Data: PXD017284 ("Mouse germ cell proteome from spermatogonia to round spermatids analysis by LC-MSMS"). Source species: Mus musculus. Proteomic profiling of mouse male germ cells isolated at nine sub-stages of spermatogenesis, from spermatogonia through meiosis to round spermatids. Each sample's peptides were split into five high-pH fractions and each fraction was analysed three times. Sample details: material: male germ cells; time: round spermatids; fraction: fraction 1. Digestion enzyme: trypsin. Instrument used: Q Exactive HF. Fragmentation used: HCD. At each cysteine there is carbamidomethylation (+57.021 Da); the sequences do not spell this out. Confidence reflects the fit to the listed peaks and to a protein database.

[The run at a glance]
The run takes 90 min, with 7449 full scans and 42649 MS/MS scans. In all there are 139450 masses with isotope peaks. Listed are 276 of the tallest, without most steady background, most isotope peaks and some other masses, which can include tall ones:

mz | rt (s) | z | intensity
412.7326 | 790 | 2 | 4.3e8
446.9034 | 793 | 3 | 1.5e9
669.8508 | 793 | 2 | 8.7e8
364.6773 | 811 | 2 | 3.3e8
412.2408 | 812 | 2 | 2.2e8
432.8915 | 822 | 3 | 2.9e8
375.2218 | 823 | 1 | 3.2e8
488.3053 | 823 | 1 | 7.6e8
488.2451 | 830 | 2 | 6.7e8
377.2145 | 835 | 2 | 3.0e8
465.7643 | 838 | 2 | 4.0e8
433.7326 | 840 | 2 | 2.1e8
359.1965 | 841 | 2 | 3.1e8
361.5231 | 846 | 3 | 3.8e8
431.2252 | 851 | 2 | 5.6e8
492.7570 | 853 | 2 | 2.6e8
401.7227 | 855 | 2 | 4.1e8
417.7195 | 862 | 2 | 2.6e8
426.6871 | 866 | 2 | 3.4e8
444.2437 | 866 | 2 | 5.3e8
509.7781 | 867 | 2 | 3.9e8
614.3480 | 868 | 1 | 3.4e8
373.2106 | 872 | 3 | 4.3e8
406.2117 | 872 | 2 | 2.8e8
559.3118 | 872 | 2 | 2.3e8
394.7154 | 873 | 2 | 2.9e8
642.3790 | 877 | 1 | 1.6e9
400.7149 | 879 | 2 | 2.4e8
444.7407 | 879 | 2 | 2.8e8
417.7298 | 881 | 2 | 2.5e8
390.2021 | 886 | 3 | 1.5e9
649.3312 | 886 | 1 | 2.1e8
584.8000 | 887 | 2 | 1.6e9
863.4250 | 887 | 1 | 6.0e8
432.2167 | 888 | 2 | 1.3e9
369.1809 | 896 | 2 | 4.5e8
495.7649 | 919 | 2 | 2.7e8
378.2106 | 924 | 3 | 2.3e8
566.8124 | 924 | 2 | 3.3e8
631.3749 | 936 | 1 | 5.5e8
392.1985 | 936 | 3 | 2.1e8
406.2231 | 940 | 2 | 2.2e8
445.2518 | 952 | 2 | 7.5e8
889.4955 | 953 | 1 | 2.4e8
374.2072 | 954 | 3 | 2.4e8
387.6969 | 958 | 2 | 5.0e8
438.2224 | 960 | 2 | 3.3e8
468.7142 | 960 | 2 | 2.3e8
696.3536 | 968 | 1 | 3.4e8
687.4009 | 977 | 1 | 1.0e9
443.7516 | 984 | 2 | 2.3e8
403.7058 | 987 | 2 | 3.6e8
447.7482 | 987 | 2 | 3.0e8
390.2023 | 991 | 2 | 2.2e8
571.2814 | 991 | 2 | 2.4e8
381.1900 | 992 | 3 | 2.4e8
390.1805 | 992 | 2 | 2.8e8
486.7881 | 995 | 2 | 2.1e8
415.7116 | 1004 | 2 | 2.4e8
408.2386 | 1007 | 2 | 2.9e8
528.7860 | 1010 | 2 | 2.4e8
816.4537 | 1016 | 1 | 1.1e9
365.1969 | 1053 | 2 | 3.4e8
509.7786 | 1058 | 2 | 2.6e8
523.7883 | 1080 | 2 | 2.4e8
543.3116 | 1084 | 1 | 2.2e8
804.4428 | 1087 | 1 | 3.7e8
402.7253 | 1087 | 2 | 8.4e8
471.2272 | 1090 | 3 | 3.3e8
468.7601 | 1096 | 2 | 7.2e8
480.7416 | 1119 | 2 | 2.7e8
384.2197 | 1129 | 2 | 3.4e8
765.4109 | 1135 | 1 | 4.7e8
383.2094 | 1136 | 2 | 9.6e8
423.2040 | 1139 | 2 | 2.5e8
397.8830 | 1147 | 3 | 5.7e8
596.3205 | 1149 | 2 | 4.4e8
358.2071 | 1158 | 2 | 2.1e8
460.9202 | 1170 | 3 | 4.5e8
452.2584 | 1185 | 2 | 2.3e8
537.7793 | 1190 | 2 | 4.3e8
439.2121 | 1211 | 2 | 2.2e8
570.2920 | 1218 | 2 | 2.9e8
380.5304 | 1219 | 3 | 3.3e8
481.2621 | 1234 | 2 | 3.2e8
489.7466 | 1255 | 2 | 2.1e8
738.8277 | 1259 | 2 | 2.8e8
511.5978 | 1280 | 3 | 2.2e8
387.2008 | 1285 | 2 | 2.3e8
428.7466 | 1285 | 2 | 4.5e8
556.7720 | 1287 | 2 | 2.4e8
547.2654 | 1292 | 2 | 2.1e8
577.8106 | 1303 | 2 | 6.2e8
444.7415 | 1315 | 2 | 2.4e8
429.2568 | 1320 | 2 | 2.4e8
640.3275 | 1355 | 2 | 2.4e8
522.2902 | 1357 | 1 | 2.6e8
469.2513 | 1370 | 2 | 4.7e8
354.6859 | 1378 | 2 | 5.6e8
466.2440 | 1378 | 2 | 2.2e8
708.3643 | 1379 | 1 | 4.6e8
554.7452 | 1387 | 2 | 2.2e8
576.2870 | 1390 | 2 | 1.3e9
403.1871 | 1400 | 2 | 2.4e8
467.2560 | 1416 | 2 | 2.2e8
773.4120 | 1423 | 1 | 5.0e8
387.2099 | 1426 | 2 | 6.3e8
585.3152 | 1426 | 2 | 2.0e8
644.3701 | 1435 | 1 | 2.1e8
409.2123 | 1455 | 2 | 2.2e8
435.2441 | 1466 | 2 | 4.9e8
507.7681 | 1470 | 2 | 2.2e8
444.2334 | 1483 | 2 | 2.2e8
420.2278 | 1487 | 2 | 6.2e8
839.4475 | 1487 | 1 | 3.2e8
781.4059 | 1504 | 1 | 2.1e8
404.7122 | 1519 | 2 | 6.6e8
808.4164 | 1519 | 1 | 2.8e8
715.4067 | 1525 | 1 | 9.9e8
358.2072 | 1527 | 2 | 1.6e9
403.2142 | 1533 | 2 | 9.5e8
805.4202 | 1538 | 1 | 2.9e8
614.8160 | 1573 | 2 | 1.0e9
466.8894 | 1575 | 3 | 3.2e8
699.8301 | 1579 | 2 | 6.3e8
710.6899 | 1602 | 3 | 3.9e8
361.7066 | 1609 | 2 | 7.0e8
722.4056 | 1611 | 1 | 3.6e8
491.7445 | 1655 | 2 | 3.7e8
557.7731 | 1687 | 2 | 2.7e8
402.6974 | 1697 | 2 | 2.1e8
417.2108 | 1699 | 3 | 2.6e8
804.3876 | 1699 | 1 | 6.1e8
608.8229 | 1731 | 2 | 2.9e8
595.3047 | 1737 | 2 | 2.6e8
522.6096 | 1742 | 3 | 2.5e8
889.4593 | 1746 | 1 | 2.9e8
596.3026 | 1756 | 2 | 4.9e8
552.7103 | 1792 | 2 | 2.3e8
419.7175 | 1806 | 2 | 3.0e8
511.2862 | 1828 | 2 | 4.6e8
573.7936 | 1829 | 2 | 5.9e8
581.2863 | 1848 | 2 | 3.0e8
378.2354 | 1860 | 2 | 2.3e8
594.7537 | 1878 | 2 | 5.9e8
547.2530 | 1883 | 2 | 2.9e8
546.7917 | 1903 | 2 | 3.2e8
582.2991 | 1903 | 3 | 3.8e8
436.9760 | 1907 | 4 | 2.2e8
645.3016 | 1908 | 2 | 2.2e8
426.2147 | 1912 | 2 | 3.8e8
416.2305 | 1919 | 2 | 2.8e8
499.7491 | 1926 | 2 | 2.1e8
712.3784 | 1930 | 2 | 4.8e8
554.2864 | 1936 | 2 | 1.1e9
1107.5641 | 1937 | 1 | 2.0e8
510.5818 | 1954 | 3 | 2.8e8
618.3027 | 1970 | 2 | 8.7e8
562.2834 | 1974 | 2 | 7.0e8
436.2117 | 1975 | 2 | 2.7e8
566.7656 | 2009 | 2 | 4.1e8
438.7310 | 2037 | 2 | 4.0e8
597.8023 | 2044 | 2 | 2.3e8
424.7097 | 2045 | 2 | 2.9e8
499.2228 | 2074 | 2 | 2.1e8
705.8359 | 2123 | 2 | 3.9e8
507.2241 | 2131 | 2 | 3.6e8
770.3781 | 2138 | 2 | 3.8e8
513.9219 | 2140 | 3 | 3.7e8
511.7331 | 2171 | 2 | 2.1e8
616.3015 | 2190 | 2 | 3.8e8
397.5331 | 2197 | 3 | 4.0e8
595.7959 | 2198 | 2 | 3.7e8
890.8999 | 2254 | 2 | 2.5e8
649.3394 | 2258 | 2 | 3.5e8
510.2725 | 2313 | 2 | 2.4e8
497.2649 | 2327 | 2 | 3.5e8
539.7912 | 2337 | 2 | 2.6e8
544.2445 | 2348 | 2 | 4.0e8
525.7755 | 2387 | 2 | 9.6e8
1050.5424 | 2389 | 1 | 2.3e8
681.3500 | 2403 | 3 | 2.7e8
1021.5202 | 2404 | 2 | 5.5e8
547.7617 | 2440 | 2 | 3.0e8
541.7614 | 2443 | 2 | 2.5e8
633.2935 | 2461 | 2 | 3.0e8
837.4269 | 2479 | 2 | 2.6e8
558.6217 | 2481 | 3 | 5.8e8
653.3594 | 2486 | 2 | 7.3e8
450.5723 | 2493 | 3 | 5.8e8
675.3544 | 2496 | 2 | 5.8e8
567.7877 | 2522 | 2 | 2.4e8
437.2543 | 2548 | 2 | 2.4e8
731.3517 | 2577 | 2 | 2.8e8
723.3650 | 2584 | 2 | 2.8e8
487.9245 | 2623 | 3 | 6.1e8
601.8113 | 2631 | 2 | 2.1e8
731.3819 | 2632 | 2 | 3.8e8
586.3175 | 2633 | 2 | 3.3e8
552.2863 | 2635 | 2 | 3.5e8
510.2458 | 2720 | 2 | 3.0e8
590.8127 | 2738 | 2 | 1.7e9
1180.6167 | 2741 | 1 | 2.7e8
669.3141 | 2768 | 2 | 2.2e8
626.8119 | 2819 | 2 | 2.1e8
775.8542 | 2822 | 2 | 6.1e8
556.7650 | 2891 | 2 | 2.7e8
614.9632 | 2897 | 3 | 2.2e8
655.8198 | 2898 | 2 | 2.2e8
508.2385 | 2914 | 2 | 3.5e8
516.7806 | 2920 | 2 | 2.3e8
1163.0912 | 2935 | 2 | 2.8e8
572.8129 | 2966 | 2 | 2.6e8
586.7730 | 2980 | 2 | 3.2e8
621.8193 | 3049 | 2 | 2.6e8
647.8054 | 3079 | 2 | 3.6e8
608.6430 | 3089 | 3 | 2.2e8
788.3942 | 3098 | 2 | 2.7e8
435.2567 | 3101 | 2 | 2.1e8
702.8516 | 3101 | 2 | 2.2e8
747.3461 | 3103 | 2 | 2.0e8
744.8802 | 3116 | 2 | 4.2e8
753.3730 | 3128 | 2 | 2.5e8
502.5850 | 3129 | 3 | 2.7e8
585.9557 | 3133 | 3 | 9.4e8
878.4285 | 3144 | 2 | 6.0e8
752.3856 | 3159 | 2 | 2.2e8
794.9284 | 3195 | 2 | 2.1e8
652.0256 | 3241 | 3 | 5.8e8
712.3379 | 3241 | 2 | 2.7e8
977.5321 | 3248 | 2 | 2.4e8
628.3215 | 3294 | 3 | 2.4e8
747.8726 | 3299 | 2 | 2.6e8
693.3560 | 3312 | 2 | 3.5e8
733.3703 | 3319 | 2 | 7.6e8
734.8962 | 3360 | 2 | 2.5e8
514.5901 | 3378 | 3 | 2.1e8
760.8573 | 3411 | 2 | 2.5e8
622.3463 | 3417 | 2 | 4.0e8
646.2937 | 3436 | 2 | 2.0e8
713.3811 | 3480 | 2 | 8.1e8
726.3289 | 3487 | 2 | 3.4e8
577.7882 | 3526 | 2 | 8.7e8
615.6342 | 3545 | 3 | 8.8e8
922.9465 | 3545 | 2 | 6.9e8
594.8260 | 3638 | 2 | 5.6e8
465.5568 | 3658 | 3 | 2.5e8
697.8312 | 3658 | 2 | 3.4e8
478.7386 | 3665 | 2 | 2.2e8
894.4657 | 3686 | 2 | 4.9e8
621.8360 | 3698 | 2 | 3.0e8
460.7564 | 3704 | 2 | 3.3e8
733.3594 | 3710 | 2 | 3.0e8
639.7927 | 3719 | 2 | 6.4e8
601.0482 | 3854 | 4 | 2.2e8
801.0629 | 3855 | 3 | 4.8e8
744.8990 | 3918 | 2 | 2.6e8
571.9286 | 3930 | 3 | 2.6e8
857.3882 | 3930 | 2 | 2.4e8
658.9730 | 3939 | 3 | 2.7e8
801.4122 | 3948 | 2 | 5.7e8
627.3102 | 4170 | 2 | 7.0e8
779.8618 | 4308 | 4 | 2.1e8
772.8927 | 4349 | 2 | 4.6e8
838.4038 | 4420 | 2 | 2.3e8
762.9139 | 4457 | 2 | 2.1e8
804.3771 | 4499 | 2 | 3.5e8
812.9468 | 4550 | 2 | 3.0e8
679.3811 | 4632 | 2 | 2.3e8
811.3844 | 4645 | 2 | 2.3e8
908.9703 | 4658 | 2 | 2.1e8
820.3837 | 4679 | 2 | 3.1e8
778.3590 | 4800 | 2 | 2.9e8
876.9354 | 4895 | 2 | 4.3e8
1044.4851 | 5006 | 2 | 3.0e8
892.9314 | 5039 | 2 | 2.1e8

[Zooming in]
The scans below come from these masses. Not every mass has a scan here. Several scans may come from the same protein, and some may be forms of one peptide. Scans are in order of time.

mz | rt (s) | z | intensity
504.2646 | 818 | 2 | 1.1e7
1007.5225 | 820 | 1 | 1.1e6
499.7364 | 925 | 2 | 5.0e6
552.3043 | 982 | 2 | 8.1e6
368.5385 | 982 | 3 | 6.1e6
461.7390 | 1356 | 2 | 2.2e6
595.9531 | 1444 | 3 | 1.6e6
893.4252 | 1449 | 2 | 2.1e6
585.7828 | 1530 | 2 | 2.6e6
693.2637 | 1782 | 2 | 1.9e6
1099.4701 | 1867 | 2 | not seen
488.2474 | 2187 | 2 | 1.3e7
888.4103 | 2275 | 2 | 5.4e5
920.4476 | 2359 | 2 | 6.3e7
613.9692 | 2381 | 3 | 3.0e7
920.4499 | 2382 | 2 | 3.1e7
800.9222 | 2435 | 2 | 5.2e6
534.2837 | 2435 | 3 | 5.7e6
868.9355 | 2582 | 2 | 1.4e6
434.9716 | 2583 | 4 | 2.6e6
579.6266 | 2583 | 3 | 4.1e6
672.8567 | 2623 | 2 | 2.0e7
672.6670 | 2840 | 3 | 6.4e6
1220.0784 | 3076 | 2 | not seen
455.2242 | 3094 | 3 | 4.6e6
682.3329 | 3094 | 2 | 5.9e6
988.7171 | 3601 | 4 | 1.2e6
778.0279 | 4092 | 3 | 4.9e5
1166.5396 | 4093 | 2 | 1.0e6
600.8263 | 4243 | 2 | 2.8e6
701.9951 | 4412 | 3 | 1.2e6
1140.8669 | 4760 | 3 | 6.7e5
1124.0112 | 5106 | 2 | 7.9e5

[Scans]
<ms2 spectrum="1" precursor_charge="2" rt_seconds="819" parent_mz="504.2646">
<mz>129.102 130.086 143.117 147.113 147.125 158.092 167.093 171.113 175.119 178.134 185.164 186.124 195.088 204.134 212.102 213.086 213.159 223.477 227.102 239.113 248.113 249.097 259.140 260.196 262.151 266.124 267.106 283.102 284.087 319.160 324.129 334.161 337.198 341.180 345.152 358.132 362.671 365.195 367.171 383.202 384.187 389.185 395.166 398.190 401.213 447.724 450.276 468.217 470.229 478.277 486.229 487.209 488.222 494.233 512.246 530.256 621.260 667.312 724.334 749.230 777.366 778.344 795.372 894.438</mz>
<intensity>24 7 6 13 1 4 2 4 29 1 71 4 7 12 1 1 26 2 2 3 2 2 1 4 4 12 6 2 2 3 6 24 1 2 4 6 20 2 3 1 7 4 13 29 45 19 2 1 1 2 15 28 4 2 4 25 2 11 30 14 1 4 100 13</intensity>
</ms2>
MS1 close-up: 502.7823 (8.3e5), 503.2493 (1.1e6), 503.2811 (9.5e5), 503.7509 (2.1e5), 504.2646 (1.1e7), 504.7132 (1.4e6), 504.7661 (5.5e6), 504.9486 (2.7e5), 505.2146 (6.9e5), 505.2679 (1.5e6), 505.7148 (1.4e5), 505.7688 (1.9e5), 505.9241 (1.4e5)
Assignments:
mz,ion
175.12,y1 +R
401.21,y3 +PE
530.26,y4 +E
667.31,y5 +H
334.16,y5^2
724.33,y6 +G
362.67,y6^2
795.37,y7 +A
398.19,y7^2
894.44,y8 +V
447.72,y8^2
213.16,b2 +IV
478.28,b5 +AGH
158.09,y1-17
383.20,y3-18
384.19,y3-17
512.25,y4-18
777.37,y7-18
778.34,y7-17
389.19,y7-18^2
185.16,a2
143.12,internal-VA-28
167.09,internal-GH-28
171.11,internal-VA
195.09,internal-GH
227.10,internal-EP
239.11,internal-HE-28
249.10,internal-HE-18
266.12,internal-AGH
267.11,internal-HE
324.13,internal-GHE
365.20,internal-VAGH
395.17,internal-AGHE
Match: IVAGHEPER, secure, 99%

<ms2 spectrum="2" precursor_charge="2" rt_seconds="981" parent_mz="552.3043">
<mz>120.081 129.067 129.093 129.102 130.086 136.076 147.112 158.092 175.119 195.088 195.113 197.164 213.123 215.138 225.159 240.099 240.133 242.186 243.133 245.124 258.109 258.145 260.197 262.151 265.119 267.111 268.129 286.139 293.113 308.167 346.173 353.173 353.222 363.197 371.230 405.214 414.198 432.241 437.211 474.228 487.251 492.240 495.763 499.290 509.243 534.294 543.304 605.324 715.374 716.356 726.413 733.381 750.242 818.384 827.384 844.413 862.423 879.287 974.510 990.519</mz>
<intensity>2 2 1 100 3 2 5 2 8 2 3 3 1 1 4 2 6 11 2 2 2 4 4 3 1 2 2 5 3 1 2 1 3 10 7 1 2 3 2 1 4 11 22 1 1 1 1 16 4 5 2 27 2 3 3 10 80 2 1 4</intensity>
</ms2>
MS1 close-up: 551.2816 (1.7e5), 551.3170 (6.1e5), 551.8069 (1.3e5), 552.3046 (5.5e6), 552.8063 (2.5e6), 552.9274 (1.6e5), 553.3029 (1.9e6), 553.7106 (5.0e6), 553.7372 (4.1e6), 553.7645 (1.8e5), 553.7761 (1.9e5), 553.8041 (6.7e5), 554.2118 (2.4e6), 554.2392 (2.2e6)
Assignments:
mz,ion
175.12,y1 +R
262.15,y2 +S
363.20,y3 +T
492.24,y4 +E
605.32,y5 +L
733.38,y6 +Q
862.42,y7 +E
990.52,y8 +K
495.76,y8^2
242.19,b2 +LK
371.23,b3 +E
499.29,b4 +Q
158.09,y1-17
245.12,y2-17
346.17,y3-17
474.23,y4-18
715.37,y6-18
716.36,y6-17
844.41,y7-18
487.25,y8-17^2
225.16,b2-17
543.30,parent-18^2
215.14,internal-LE-28
240.10,internal-EQ-18
240.13,internal-KE-18
243.13,internal-LE
258.11,internal-EQ
258.15,internal-KE
Match: LKEQLETSR, secure, 99%

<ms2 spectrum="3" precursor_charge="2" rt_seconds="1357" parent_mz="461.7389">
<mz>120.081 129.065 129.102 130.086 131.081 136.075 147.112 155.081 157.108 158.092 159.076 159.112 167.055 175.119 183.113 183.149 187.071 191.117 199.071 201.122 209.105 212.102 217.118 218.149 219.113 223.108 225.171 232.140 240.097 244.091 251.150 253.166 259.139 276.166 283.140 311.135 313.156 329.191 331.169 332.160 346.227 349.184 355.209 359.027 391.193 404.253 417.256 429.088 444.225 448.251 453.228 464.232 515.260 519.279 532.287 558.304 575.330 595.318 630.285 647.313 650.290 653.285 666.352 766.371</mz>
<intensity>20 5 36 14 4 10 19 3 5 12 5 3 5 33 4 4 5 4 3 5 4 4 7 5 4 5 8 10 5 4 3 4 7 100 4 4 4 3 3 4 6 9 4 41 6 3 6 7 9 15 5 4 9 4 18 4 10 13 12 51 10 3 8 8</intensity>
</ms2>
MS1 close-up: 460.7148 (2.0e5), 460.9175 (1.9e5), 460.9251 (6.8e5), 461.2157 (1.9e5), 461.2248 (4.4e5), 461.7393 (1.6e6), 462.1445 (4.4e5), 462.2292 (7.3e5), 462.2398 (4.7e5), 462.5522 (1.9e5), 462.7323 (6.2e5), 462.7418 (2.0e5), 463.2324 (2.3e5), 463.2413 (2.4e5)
Assignments:
mz,ion
175.12,y1 +R
276.17,y2 +T
391.19,y3 +D
653.29,y5 +FD
766.37,y6 +L
417.26,b3 +RLF
532.29,b4 +D
647.31,b5 +D
157.11,y1-18
158.09,y1-17
259.14,y2-17
253.17,b2-17
515.26,b4-17
630.29,b5-17
453.23,parent-17^2
120.08,immonium F
Match: RLFDDTR, secure, 99%

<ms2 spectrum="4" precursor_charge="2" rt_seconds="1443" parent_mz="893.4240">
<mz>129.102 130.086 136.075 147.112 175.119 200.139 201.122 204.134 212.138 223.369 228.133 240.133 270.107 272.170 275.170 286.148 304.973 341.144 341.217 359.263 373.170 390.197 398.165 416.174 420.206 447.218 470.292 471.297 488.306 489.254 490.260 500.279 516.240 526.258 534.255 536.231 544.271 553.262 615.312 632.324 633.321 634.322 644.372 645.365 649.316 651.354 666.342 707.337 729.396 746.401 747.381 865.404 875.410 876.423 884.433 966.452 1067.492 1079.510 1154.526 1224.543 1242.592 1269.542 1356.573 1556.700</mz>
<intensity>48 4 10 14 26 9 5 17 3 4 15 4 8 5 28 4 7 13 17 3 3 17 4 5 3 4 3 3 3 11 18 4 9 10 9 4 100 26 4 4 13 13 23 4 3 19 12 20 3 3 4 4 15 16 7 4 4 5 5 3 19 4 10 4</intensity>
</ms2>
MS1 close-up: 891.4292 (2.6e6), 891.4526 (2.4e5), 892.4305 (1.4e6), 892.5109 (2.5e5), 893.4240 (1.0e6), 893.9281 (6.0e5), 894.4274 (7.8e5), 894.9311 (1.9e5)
Assignments:
mz,ion
147.11,y1 +K
204.13,y2 +G
275.17,y3 +A
390.20,y4 +D
447.22,y5 +G
544.27,y6 +P
707.34,y7 +Y
865.40,y9 +SA
966.45,y10 +T
1067.49,y11 +T
534.26,y11^2
1154.53,y12 +S
1269.54,y13 +D
1356.57,y14 +S
1556.70,y16 +SL
632.32,b6
1079.51,b11
1242.59,b12 +Y
129.10,y1-18
130.09,y1-17
373.17,y4-17
526.26,y6-18
212.14,b2-18
884.43,parent-18^2
201.12,internal-SL
270.11,internal-PGD
341.14,internal-PGDA
398.17,internal-PGDAG
136.08,immonium Y
Match: KTSLSDSTTSAYPGDAGK, secure, 99%

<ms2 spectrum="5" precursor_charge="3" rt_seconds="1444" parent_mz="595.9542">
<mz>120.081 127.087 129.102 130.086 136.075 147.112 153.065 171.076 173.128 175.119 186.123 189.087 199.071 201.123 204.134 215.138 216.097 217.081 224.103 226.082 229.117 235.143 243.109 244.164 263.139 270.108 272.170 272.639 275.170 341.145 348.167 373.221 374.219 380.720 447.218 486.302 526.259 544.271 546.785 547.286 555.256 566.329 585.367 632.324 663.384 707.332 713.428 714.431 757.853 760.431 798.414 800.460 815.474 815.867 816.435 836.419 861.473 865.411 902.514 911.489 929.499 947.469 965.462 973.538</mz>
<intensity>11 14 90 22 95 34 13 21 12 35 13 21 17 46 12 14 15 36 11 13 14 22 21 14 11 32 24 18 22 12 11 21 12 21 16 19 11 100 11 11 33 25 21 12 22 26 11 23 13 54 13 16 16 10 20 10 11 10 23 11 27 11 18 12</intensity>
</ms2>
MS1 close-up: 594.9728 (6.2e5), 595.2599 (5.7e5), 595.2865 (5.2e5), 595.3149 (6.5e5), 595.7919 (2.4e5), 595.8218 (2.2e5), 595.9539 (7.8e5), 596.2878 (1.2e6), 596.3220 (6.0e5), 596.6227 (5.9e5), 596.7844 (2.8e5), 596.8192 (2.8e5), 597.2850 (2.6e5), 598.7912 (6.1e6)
The same neutral mass as scan 4, at another charge and at about the same time. Shared peaks include scan 4's b6, y1, y2, y3, y5, y6, y7 and y9.
Assignments:
mz,ion
147.11,y1 +K
204.13,y2 +G
275.17,y3 +A
447.22,y5 +GD
544.27,y6 +P
272.64,y6^2
707.33,y7 +Y
865.41,y9 +SA
632.32,b6
129.10,y1-18
130.09,y1-17
186.12,y2-18
526.26,y6-18
270.11,internal-PGD
341.15,internal-PGDA
136.08,immonium Y
Match: KTSLSDSTTSAYPGDAGK, probable, 90%

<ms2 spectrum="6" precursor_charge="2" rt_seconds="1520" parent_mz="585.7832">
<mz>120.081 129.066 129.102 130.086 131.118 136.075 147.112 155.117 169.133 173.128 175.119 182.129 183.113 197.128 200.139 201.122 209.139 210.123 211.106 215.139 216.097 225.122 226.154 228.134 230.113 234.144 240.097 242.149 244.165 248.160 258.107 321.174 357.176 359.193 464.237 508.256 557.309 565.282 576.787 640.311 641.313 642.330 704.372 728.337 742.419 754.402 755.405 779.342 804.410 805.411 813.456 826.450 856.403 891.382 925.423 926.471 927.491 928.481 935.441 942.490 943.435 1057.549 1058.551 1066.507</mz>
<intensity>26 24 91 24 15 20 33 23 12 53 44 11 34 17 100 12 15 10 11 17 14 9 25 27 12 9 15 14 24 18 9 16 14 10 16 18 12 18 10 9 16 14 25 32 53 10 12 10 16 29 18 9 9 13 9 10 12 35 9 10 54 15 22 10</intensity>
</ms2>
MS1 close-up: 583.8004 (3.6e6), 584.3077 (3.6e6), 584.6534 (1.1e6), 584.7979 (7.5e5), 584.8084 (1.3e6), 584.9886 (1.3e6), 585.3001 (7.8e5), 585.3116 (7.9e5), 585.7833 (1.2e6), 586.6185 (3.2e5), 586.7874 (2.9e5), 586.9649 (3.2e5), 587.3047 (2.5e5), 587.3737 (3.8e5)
Assignments:
mz,ion
147.11,y1 +K
248.16,y2 +T
464.24,y4 +SE
565.28,y5 +T
856.40,y7 +QY
943.44,y8 +S
228.13,b2 +NL
129.10,y1-18
130.09,y1-17
359.19,y3-18
925.42,y8-18
210.12,b2-18
211.11,b2-17
200.14,a2
136.08,immonium Y
Match: NLSQYTSETK, secure, 99%

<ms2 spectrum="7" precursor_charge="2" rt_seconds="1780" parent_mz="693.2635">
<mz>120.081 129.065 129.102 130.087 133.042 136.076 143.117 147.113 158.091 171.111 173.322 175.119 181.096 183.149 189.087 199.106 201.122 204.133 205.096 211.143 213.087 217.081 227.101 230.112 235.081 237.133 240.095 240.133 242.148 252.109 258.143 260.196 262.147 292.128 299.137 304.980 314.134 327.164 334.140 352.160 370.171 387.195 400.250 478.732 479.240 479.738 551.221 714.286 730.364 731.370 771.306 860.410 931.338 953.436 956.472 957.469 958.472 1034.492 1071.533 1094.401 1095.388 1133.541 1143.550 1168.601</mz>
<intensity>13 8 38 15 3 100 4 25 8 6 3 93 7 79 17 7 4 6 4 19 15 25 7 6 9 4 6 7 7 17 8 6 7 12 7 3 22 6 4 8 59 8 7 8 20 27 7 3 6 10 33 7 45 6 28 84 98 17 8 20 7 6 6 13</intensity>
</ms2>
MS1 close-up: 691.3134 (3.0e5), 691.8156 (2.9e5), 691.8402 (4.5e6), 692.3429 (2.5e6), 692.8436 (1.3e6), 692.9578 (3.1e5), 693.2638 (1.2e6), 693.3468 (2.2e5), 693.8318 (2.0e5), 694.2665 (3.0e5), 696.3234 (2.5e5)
Assignments:
mz,ion
175.12,y1 +R
262.15,y2 +S
551.22,y4 +CE
714.29,y5 +Y
771.31,y6 +G
931.34,y7 +C
1094.40,y8 +Y
129.07,b2 +AG
292.13,b3 +Y
158.09,y1-17
133.04,immonium C(cam)
136.08,immonium Y
Match: AGYYCGYCESR, secure, 99%

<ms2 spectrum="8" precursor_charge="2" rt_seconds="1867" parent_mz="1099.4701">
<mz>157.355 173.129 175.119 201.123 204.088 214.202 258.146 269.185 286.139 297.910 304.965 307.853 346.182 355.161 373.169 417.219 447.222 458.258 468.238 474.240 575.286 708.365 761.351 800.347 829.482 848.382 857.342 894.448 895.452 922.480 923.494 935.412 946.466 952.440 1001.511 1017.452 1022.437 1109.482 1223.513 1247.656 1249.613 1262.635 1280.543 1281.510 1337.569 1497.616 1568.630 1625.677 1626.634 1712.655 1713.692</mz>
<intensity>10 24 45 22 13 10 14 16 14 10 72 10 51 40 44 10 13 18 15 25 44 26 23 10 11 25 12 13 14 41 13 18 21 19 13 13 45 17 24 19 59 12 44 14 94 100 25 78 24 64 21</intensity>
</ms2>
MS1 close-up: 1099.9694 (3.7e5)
Assignments:
mz,ion
175.12,y1 +R
346.18,y4 +GGG
417.22,y5 +A
474.24,y6 +G
575.29,y7 +T
761.35,y9 +GE
848.38,y10 +S
935.41,y11 +S
1022.44,y12 +S
1109.48,y13 +S
1223.51,y15 +GG
1280.54,y16 +G
1337.57,y17 +G
1497.62,y18 +C
1568.63,y19 +A
1625.68,y20 +G
1712.66,y21 +S
201.12,b2 +SL
373.17,b4 +DG
355.16,b4-18
468.24,b5-18
173.13,a2
258.15,internal-GLS
286.14,internal-LDG
Match: SLDGLSGACGGGGSSSSGETGAGGGR, secure, 99%

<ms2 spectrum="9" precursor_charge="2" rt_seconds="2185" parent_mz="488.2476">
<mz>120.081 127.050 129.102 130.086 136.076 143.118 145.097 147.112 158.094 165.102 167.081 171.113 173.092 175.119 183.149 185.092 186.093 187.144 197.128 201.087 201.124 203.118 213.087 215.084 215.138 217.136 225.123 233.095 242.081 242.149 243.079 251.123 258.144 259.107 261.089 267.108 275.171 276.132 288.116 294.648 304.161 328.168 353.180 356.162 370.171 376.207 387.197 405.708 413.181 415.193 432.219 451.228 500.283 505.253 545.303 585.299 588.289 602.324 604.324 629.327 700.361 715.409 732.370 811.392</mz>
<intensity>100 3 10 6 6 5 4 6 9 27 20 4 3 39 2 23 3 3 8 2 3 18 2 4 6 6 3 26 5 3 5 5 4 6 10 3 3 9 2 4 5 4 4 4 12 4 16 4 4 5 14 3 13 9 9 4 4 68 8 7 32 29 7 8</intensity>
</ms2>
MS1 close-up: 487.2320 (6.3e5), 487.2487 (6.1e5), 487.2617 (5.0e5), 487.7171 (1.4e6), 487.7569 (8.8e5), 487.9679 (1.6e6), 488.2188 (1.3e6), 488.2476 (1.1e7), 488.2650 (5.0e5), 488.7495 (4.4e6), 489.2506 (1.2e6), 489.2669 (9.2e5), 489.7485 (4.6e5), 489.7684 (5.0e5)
Assignments:
mz,ion
175.12,y1 +R
304.16,y2 +E
432.22,y3 +Q
545.30,y4 +L
602.32,y5 +G
715.41,y6 +I
261.09,b2 +EM
158.09,y1-17
415.19,y3-17
585.30,y5-17
243.08,b2-18
356.16,b3-18
413.18,b4-18
233.10,a2
Match: EMIGLQER, secure, 99%

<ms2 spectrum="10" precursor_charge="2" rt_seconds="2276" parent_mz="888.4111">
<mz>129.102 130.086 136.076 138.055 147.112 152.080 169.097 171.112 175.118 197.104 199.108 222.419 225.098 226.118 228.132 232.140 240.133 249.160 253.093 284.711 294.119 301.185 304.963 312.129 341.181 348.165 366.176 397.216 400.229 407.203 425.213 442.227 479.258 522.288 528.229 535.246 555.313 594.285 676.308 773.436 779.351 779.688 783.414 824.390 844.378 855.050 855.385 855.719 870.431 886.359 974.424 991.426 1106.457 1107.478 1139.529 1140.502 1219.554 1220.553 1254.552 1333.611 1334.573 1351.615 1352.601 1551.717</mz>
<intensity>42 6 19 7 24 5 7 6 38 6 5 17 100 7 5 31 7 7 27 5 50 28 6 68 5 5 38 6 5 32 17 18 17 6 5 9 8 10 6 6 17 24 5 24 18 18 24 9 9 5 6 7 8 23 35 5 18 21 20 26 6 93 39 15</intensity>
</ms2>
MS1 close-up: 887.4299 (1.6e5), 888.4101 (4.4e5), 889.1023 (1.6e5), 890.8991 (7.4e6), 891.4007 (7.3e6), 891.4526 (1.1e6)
Assignments:
mz,ion
175.12,y1 +R
824.39,y7
1139.53,y10 +SLD
1254.55,y11 +N[Deamidated]
1351.62,y12 +P
676.31,y12^2
1551.72,y14 +SL
225.10,b2 +SH
312.13,b3 +S
425.21,b4 +L
1334.57,y12-17
294.12,b3-18
407.20,b4-18
197.10,a2
397.22,a4
528.23,internal-PN[Deamidated]SLD
136.08,immonium Y
Match: SHSLPN[Deamidated]SLDYAQASER, probable, 90%

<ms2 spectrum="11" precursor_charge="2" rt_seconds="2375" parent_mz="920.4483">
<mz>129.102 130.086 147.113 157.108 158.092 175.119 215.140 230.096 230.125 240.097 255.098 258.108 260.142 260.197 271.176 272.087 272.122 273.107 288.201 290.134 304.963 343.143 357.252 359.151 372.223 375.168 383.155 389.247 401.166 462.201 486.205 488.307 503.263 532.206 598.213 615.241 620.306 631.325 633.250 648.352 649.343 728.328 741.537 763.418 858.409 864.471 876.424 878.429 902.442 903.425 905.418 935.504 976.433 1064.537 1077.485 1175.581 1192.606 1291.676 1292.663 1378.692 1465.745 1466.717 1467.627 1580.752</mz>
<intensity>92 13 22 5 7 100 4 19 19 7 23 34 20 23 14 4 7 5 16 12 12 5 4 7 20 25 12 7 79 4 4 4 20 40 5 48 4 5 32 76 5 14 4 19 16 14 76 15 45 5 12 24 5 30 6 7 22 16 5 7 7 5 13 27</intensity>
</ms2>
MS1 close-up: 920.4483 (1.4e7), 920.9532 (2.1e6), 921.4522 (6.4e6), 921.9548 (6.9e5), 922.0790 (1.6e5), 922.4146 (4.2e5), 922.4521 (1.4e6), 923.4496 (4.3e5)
Assignments:
mz,ion
147.11,y1 +K
260.20,y2 +L
488.31,y4 +DI
763.42,y7 +STS
864.47,y8 +T
935.50,y9 +A
1064.54,y10 +E
1192.61,y11 +Q
1291.68,y12 +V
1378.69,y13 +S
1465.75,y14 +S
1580.75,y15 +D
260.14,b2 +MK
375.17,b3 +D
462.20,b4 +S
976.43,b9
1077.49,b10 +T
1467.63,b14
129.10,y1-18
130.09,y1-17
1175.58,y11-17
532.21,b5-17
272.12,internal-TST-18
290.13,internal-TST
Match: MKDSSVQEATSTSDILK, secure, 99%

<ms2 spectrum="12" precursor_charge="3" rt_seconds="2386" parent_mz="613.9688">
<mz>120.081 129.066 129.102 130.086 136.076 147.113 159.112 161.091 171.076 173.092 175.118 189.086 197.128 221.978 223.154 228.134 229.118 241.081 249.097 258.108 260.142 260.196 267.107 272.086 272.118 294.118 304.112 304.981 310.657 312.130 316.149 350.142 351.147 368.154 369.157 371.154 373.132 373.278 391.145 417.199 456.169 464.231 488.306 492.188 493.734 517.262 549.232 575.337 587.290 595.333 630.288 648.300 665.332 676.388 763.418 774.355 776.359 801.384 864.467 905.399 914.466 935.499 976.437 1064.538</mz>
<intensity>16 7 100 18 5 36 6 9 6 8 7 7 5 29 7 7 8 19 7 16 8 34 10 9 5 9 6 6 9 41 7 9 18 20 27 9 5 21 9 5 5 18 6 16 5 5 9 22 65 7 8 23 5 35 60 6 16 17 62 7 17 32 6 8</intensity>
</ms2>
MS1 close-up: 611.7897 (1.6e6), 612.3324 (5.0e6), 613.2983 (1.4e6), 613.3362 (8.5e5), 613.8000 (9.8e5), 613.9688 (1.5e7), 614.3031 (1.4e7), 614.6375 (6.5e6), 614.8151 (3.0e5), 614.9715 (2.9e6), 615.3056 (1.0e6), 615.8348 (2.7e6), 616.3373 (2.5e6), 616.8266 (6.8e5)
The same neutral mass as scan 11, in a different charge state and at about the same time. Recurring here: scan 11's b9, y1, y2, y4, y7, y8, y9 and y10.
Assignments:
mz,ion
147.11,y1 +K
260.20,y2 +L
373.28,y3 +I
488.31,y4 +D
575.34,y5 +S
676.39,y6 +T
763.42,y7 +S
864.47,y8 +T
935.50,y9 +A
1064.54,y10 +E
260.14,b2 +MK
549.23,b5 +DSS
648.30,b6 +V
776.36,b7 +Q
905.40,b8 +E
976.44,b9 +A
129.10,y1-18
130.09,y1-17
630.29,b6-18
304.11,internal-TSD
316.15,internal-SDI
391.15,internal-STSD
417.20,internal-TSDI
Match: MKDSSVQEATSTSDILK, secure, 99%

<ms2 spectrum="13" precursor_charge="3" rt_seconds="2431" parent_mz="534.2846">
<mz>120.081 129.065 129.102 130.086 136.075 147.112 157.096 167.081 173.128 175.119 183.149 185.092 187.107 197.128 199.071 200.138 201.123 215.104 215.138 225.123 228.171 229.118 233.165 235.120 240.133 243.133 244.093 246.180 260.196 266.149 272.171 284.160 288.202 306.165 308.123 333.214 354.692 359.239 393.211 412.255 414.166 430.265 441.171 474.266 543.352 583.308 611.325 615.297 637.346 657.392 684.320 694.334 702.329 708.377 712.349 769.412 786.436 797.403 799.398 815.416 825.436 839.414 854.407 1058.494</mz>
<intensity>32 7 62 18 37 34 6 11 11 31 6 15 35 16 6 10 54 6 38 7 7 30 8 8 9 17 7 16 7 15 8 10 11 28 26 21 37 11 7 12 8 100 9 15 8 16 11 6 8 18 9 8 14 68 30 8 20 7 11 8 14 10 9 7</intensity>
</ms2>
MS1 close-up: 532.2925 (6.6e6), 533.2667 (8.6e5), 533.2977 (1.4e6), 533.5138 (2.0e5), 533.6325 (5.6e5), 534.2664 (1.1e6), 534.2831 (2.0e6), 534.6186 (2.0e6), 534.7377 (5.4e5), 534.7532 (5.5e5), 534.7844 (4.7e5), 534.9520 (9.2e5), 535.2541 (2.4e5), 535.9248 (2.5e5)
Assignments:
mz,ion
147.11,y1 +K
246.18,y2 +V
333.21,y3 +S
430.27,y4 +P
543.35,y5 +I
657.39,y6 +N
786.44,y7 +E
228.17,b2 +VK
615.30,b5 +EEE
702.33,b6 +S
815.42,b7 +L
1058.49,b9 +EN
129.10,y1-18
130.09,y1-17
412.26,y4-18
769.41,y7-17
235.12,b4-17^2
684.32,b6-18
797.40,b7-18
266.15,internal-PSV-18
284.16,internal-PSV
Match: VKEEESLENIPSVK, secure, 99%

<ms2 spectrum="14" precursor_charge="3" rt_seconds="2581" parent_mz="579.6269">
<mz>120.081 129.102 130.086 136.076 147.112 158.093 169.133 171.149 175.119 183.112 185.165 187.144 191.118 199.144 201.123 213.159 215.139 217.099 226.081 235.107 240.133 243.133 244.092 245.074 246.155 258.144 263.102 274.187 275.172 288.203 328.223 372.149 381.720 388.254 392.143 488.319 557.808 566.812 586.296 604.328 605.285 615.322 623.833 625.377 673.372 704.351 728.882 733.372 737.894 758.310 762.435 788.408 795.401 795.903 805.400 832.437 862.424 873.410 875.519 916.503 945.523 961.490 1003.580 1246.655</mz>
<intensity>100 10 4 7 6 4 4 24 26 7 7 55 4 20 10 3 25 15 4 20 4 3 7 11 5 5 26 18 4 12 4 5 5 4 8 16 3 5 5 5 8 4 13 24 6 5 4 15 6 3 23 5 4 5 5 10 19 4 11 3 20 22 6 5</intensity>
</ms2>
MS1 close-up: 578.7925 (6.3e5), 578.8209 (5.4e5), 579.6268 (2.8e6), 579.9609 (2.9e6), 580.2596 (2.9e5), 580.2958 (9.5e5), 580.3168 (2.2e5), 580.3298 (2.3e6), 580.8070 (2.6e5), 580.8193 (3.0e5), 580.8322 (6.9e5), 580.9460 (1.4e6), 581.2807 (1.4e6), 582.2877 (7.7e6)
Assignments:
mz,ion
175.12,y1 +R
288.20,y2 +I
488.32,y4 +SL
625.38,y5 +H
762.44,y6 +H
381.72,y6^2
875.52,y7 +L
1003.58,y8 +Q
566.81,y9^2 +E
1246.66,y10 +N
623.83,y10^2
673.37,y11^2 +V
737.89,y12^2 +E
795.40,y13^2 +D
263.10,b2 +FD
392.14,b3 +E
158.09,y1-17
557.81,y9-18^2
615.32,y10-17^2
728.88,y12-18^2
235.11,a2
183.11,internal-SL-18
201.12,internal-SL
226.08,internal-NE-18
244.09,internal-NE
245.07,internal-DE
372.15,internal-NEQ
120.08,immonium F
795.90,y13^2 M+1
Match: FDEVNEQLHHSLIR, secure, 99%

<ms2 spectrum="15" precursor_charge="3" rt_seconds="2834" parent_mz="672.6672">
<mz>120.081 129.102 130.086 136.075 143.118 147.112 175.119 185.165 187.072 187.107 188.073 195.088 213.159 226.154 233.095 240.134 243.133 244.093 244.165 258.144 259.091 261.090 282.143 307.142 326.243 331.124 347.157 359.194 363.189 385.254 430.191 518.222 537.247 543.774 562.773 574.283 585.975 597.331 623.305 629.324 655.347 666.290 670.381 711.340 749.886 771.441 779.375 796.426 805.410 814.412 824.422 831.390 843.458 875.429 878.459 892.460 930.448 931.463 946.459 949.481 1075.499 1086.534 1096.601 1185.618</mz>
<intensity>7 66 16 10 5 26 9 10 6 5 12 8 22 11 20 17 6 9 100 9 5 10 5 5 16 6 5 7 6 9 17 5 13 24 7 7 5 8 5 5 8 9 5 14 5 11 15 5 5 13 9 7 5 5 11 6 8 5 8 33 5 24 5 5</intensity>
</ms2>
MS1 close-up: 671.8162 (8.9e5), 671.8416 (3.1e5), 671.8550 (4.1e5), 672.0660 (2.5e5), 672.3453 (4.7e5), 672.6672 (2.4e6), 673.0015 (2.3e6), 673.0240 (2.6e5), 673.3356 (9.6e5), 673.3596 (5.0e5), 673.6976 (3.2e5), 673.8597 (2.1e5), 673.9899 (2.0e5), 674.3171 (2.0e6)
Assignments:
mz,ion
147.11,y1 +K
363.19,y3 +SE
537.25,y5 +SS
666.29,y6 +E
779.38,y7 +L
892.46,y8 +L
949.48,y9 +G
1086.53,y10 +H
543.77,y10^2
1185.62,y11 +V
749.89,y14^2 +ELA
814.41,y15^2 +E
878.46,y16^2 +K
585.98,y16^3
261.09,b2 +ME
518.22,b4 +KE
831.39,b7 +ELA
930.45,b8 +V
562.77,b10^2 +HG
129.10,y1-18
130.09,y1-17
258.14,y2-18
875.43,y8-17
931.46,y9-18
805.41,y15-18^2
233.10,a2
Match: MEKEELAVHGLLESSSEK, secure, 99%

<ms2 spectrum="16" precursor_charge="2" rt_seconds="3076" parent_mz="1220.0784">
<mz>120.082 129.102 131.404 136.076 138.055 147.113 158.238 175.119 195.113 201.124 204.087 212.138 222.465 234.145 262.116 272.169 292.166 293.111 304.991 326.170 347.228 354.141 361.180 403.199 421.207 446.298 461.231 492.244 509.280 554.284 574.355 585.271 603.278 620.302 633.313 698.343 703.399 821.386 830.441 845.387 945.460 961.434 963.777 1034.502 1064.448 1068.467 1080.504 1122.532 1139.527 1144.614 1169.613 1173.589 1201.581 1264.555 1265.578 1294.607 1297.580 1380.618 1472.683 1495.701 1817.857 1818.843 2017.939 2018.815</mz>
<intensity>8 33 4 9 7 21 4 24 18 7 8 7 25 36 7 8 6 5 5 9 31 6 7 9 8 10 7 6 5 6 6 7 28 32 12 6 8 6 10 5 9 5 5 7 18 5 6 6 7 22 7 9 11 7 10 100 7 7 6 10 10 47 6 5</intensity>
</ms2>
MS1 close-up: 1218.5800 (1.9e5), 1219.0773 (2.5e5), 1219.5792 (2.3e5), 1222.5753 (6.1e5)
Assignments:
mz,ion
147.11,y1 +K
234.15,y2 +S
347.23,y3 +I
446.30,y4 +V
574.36,y6 +GA
703.40,y7 +E
1034.50,y10 +SQ[Deamidated]D
1265.58,y12 +AC
1818.84,y17
2017.94,y19 +AQ
292.17,b2 +KY
421.21,b3 +E
492.24,b4 +A
620.30,b5 +Q
830.44,b7 +PL
945.46,b8 +D
1173.59,b10 +LD
129.10,y1-18
403.20,b3-18
603.28,b5-17
326.17,internal-PLD
554.28,internal-PLDLD
136.08,immonium Y
Match: KYEAQPLDLDACSQ[Deamidated]DEGAVISK isolated at M+1, favoured, 80% or KYEAQPLDLDACSQDEGAVISK isolated at M+2, outside chance, 10%
Either deamidation, or the instrument picked a heavier isotope.

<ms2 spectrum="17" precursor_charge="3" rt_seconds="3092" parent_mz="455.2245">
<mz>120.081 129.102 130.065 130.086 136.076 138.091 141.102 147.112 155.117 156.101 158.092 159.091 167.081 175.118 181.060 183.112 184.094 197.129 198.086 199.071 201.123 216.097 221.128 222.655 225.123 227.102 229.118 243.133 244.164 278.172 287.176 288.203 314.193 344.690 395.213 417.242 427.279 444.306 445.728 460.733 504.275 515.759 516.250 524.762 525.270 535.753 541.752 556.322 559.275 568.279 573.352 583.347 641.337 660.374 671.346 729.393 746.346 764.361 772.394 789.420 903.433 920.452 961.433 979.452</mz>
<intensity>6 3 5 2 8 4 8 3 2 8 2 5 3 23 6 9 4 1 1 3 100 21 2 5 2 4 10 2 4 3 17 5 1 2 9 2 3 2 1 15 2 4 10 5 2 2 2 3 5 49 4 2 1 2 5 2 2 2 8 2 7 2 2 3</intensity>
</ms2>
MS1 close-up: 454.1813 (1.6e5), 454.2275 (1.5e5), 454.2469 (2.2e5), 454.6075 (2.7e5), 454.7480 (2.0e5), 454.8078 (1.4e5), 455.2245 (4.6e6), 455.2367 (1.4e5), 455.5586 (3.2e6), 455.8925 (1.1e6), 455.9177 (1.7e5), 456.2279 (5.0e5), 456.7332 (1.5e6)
Assignments:
mz,ion
175.12,y1 +R
444.31,y3 +LR
222.66,y3^2
287.18,y4^2 +E
344.69,y5^2 +D
789.42,y6 +T
395.21,y6^2
920.45,y7 +M
460.73,y7^2
524.76,y8^2 +Q
568.28,y9^2 +S
229.12,b2 +DL
158.09,y1-17
314.19,y2-17
427.28,y3-17
556.32,y4-17
278.17,y4-18^2
671.35,y5-17
772.39,y6-17
903.43,y7-17
515.76,y8-18^2
516.25,y8-17^2
559.28,y9-18^2
201.12,a2
198.09,internal-SQ-18
216.10,internal-SQ
225.12,internal-EL-18
243.13,internal-EL
Match: DLSQMTDELRR, secure, 99%

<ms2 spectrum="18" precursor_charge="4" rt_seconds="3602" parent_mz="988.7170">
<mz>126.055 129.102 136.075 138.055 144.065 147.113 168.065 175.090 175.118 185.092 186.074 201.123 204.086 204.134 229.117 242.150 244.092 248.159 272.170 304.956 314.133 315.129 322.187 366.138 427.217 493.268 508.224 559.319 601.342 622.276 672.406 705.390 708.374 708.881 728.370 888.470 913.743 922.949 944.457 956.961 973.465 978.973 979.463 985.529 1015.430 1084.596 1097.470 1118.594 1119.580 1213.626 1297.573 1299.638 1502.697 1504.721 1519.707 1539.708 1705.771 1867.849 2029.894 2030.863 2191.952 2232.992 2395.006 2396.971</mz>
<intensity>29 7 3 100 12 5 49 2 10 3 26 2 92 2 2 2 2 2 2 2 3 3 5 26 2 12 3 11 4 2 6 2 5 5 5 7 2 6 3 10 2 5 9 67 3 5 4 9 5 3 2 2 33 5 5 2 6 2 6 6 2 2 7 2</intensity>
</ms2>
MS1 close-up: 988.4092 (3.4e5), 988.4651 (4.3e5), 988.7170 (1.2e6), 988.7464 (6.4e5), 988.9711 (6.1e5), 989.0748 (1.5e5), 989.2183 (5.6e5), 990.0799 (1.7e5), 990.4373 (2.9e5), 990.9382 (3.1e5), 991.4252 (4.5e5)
Assignments:
mz,ion
175.12,y1 +R
559.32,y5
672.41,y6 +L
888.47,y8 +SE
985.53,y9 +P
493.27,y9^2
1084.60,y10 +V
1213.63,y11 +E
979.46,y28^3
1015.43,b10
508.22,b10^2
622.28,b12^2 +VE
1539.71,b16
1097.47,b11-17
1297.57,b13-17
314.13,internal-PSE
315.13,internal-ENA
427.22,internal-PSEL
Match: QKGDSPSDAEVEAGPAGQDKPEVMENAEVPSELPSSLR isolated at M+1, probable, 85% or another sequence or form, outside chance, 15%

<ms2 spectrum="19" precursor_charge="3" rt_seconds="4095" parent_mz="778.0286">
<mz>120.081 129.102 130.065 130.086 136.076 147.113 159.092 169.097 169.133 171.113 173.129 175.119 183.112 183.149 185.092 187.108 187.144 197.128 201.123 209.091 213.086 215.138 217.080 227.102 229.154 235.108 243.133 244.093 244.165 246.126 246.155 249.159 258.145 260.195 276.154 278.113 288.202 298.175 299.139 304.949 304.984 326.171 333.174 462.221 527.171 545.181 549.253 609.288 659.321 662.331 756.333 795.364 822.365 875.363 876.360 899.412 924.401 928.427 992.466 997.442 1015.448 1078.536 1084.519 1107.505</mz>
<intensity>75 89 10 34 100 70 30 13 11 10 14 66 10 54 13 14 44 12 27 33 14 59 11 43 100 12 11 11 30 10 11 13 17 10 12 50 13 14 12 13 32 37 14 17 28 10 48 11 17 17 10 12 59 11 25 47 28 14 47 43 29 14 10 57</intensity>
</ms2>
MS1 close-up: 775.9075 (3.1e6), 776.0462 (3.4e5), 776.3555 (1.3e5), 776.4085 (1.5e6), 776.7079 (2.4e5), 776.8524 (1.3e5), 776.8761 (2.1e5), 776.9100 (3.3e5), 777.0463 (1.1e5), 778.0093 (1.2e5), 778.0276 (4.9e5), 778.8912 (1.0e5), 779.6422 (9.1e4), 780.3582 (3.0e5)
Assignments:
mz,ion
147.11,y1 +K
333.17,y3 +AD
462.22,y4 +E
549.25,y5 +S
662.33,y6 +L
822.37,y7 +C
992.47,y9 +GI
1107.51,y10 +D
659.32,y12^2 +PL
169.10,b2 +AP
928.43,b10
1015.45,b11 +S
129.10,y1-18
130.09,y1-17
997.44,b11-18
244.09,internal-GGE
258.15,internal-SVA
298.18,internal-SPL
326.17,internal-PLD
Match: APVSVACGGESPLDGICLSEADK, secure, 99%

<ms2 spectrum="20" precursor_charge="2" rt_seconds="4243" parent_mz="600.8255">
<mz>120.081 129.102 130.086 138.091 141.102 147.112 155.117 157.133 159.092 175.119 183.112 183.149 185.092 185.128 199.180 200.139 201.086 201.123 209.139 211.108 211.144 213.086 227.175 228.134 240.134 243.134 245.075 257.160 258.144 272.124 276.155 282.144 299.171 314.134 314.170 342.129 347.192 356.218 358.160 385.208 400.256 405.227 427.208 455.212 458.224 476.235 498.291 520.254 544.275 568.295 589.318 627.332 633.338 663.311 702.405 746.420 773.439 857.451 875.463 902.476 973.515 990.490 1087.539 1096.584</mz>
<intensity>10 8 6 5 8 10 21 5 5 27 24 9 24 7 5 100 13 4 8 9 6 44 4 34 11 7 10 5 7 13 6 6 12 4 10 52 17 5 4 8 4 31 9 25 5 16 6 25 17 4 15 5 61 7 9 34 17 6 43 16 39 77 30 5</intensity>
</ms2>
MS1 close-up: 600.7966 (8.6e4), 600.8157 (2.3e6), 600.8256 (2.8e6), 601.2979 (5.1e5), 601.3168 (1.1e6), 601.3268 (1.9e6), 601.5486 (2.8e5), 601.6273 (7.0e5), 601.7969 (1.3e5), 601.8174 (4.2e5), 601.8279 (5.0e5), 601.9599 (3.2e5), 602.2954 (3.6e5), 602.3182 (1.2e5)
Assignments:
mz,ion
147.11,y1 +K
276.16,y2 +E
347.19,y3 +A
476.24,y4 +E
589.32,y5 +L
702.41,y6 +L
773.44,y7 +A
902.48,y8 +E
973.52,y9 +A
228.13,b2 +NL
299.17,b3 +A
129.10,y1-18
130.09,y1-17
258.14,y2-18
458.22,y4-18
211.11,b2-17
282.14,b3-17
200.14,a2
272.12,internal-AEA
314.17,internal-LAE
356.22,internal-LLE
385.21,internal-LAEA
Match: NLAEALLEAEK, secure, 99%

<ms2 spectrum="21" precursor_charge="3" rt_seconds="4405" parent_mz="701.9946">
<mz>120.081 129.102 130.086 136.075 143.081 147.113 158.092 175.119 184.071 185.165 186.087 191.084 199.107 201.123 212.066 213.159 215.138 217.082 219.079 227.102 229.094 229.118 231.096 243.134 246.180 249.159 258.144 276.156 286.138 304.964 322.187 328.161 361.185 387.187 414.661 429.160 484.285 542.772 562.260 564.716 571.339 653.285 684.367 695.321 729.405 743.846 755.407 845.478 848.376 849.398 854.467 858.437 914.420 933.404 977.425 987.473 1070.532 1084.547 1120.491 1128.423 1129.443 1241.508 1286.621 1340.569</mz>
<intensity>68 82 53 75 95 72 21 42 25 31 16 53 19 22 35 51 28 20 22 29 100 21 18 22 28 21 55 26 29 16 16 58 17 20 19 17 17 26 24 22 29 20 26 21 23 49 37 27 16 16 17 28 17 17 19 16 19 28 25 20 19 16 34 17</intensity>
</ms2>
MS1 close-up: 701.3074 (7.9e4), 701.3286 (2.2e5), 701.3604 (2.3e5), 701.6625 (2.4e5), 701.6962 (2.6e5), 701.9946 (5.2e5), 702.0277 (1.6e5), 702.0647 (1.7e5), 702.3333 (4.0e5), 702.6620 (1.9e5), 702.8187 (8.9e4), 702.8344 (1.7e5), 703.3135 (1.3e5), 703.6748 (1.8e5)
Assignments:
mz,ion
147.11,y1 +K
246.18,y2 +V
695.32,y11^2
743.85,y12^2 +P
219.08,b2 +SM
129.10,y1-18
130.09,y1-17
191.08,a2
136.08,immonium Y
Match: SMDGLLPPEHEYMEDIVK isolated at M+1, favoured, 75% or another sequence or form, outside chance, 25%

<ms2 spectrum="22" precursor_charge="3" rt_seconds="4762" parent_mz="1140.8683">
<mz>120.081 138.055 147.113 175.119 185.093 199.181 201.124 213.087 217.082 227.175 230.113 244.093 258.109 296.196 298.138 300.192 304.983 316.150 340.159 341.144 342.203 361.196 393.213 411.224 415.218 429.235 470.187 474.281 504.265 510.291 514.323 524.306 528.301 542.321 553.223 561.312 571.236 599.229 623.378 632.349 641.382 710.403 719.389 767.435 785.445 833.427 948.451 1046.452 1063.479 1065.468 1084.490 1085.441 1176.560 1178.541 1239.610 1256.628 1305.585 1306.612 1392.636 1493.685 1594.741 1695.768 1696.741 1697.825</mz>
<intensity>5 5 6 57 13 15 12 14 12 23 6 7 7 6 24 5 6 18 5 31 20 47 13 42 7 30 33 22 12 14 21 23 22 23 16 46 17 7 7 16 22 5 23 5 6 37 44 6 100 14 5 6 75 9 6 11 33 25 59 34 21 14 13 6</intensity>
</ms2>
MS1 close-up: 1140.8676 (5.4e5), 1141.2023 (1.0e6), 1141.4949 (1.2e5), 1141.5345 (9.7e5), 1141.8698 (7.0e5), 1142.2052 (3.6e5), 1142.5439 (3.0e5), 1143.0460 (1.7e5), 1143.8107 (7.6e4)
Assignments:
mz,ion
175.12,y1 +R
361.20,y2 +W
474.28,y3 +L
561.31,y4 +S
632.35,y5 +A
719.39,y6 +S
833.43,y7 +N
948.45,y8 +D
1063.48,y9 +D
1176.56,y10 +I
1305.59,y11 +E
1392.64,y12 +S
1493.69,y13 +T
1594.74,y14 +T
1695.77,y15 +T
227.18,b2 +IL
342.20,b3 +D
429.24,b4 +S
542.32,b5 +I
641.38,b6 +V
785.45,b8 +SG
1256.63,b12
1046.45,y9-17
411.22,b4-18
524.31,b5-18
623.38,b6-18
710.40,b7-18
767.44,b8-18
1239.61,b12-17
199.18,a2
514.32,a5
185.09,internal-PD-28
201.12,internal-SI
213.09,internal-PD
217.08,internal-SE
230.11,internal-QE-28
244.09,internal-DQ
258.11,internal-QE
298.14,internal-LDS-18
300.19,internal-SIV
316.15,internal-LDS
341.14,internal-PDQ
415.22,internal-DSIV
470.19,internal-EPDQ
571.24,internal-PDQET
Match: ILDSIVSGLNDEPDQETTTSEIDDNSASLWR, secure, 99%

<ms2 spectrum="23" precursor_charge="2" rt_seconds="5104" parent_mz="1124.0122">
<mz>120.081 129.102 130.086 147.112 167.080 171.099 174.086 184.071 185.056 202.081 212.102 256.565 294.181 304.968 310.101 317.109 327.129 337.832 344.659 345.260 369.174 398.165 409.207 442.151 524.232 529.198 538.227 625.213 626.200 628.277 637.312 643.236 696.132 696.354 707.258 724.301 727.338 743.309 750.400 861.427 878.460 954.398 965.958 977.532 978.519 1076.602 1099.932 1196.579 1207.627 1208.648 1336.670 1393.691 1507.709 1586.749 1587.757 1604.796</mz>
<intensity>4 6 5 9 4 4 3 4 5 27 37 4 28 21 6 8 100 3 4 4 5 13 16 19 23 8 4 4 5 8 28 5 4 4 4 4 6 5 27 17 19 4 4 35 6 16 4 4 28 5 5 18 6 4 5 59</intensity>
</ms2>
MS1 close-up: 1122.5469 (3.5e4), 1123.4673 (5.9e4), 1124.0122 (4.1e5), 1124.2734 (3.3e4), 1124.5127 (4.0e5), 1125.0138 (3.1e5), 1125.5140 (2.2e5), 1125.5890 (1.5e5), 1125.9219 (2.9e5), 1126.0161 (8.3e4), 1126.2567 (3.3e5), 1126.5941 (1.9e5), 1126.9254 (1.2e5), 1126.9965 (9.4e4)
Assignments:
mz,ion
147.11,y1 +K
294.18,y2 +F
409.21,y3 +D
524.23,y4 +D
637.31,y5 +L
750.40,y6 +L
878.46,y7 +Q
977.53,y8 +V
1076.60,y9 +V
1207.63,y10 +M
1336.67,y11 +E
1393.69,y12 +G
1604.80,y14 +PN
965.96,y17^2 +PND
202.08,b2 +NS
317.11,b3 +D
643.24,b6 +PND
129.10,y1-18
130.09,y1-17
861.43,y7-17
1587.76,y14-17
184.07,b2-18
185.06,b2-17
625.21,b6-18
626.20,b6-17
174.09,a2
212.10,internal-PN
327.13,internal-DPN
398.17,internal-PNGE
538.23,internal-PNDPN
628.28,internal-PNGEMV
120.08,immonium F
Match: NSDPNDPNGEMVVQLLDDFK, secure, 99%

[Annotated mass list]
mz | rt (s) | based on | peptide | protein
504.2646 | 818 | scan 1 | IVAGHEPER | Traf3ip1
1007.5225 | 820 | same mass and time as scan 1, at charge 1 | IVAGHEPER | Traf3ip1
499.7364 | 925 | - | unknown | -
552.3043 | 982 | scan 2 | LKEQLETSR | Ssx2ip
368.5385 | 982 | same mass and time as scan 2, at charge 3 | LKEQLETSR | Ssx2ip
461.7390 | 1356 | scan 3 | RLFDDTR | Rab3gap1
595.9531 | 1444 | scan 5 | KTSLSDSTTSAYPGDAGK | Rab3gap1
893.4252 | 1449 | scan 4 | KTSLSDSTTSAYPGDAGK | Rab3gap1
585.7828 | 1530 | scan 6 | NLSQYTSETK | Ssx2ip
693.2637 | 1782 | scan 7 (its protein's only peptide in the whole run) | AGYYCGYCESR | Ate1 (rests on one peptide)
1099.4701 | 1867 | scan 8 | SLDGLSGACGGGGSSSSGETGAGGGR | Borcs6
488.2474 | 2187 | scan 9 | EMIGLQER | Ssx2ip
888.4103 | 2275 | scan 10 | SHSLPN[Deamidated]SLDYAQASER | Rmdn3
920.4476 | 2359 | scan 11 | MKDSSVQEATSTSDILK | Srrm1
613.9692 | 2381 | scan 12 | MKDSSVQEATSTSDILK | Srrm1
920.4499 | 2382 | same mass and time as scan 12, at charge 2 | MKDSSVQEATSTSDILK | Srrm1
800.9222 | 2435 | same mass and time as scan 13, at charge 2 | VKEEESLENIPSVK | Rab3gap1
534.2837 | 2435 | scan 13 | VKEEESLENIPSVK | Rab3gap1
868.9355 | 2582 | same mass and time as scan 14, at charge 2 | FDEVNEQLHHSLIR | Axdnd1
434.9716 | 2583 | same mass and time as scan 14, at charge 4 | FDEVNEQLHHSLIR | Axdnd1
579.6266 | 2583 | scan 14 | FDEVNEQLHHSLIR | Axdnd1
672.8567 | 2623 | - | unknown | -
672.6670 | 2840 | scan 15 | MEKEELAVHGLLESSSEK | Tacc1
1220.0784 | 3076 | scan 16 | KYEAQPLDLDACSQ[Deamidated]DEGAVISK isolated at M+1 (uncertain) | Tacc1
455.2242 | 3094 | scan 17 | DLSQMTDELRR | Naa11
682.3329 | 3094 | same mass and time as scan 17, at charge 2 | DLSQMTDELRR | Naa11
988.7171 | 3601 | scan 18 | QKGDSPSDAEVEAGPAGQDKPEVMENAEVPSELPSSLR isolated at M+1 | Traf3ip1
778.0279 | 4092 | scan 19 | APVSVACGGESPLDGICLSEADK | Tacc1
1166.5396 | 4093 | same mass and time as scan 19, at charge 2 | APVSVACGGESPLDGICLSEADK | Tacc1
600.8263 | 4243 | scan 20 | NLAEALLEAEK | Axdnd1
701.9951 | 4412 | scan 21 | SMDGLLPPEHEYMEDIVK isolated at M+1 (uncertain) | Axdnd1, if the peptide is right
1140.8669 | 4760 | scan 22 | ILDSIVSGLNDEPDQETTTSEIDDNSASLWR | Traf3ip1
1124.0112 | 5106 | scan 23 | NSDPNDPNGEMVVQLLDDFK | Srpk1

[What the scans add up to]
- Scans 1, 18 and 22: 3 peptides of TRAF3-interacting protein 1 (Traf3ip1, A0A087WQD8). These scans cover residues 95-103, 340-370 and 381-418 of its 654 residues.
- Scans 2, 6 and 9: 3 peptides of Afadin- and alpha-actinin-binding protein (Ssx2ip, Q8VC66). These scans cover residues 18-27, 141-149 and 151-158 of its 615 residues.
- Scans 3, 4, 5 and 13: 3 peptides of Rab3 GTPase-activating protein catalytic subunit (Rab3gap1, Q80UJ7). These scans cover residues 534-551, 753-759 and 792-805 of its 981 residues.
- Scans 14 and 20: 2 peptides of Axonemal dynein light chain domain-containing protein 1 (Axdnd1, Q3UZ57). These scans cover residues 354-364 and 1023-1036 of its 1111 residues. Scan 21 may belong here too.
- Scans 15, 16 and 19: 3 peptides of Transforming acidic coiled-coil-containing protein 1 (Tacc1, Q6Y685). These scans cover residues 468-489 and 532-572 of its 774 residues.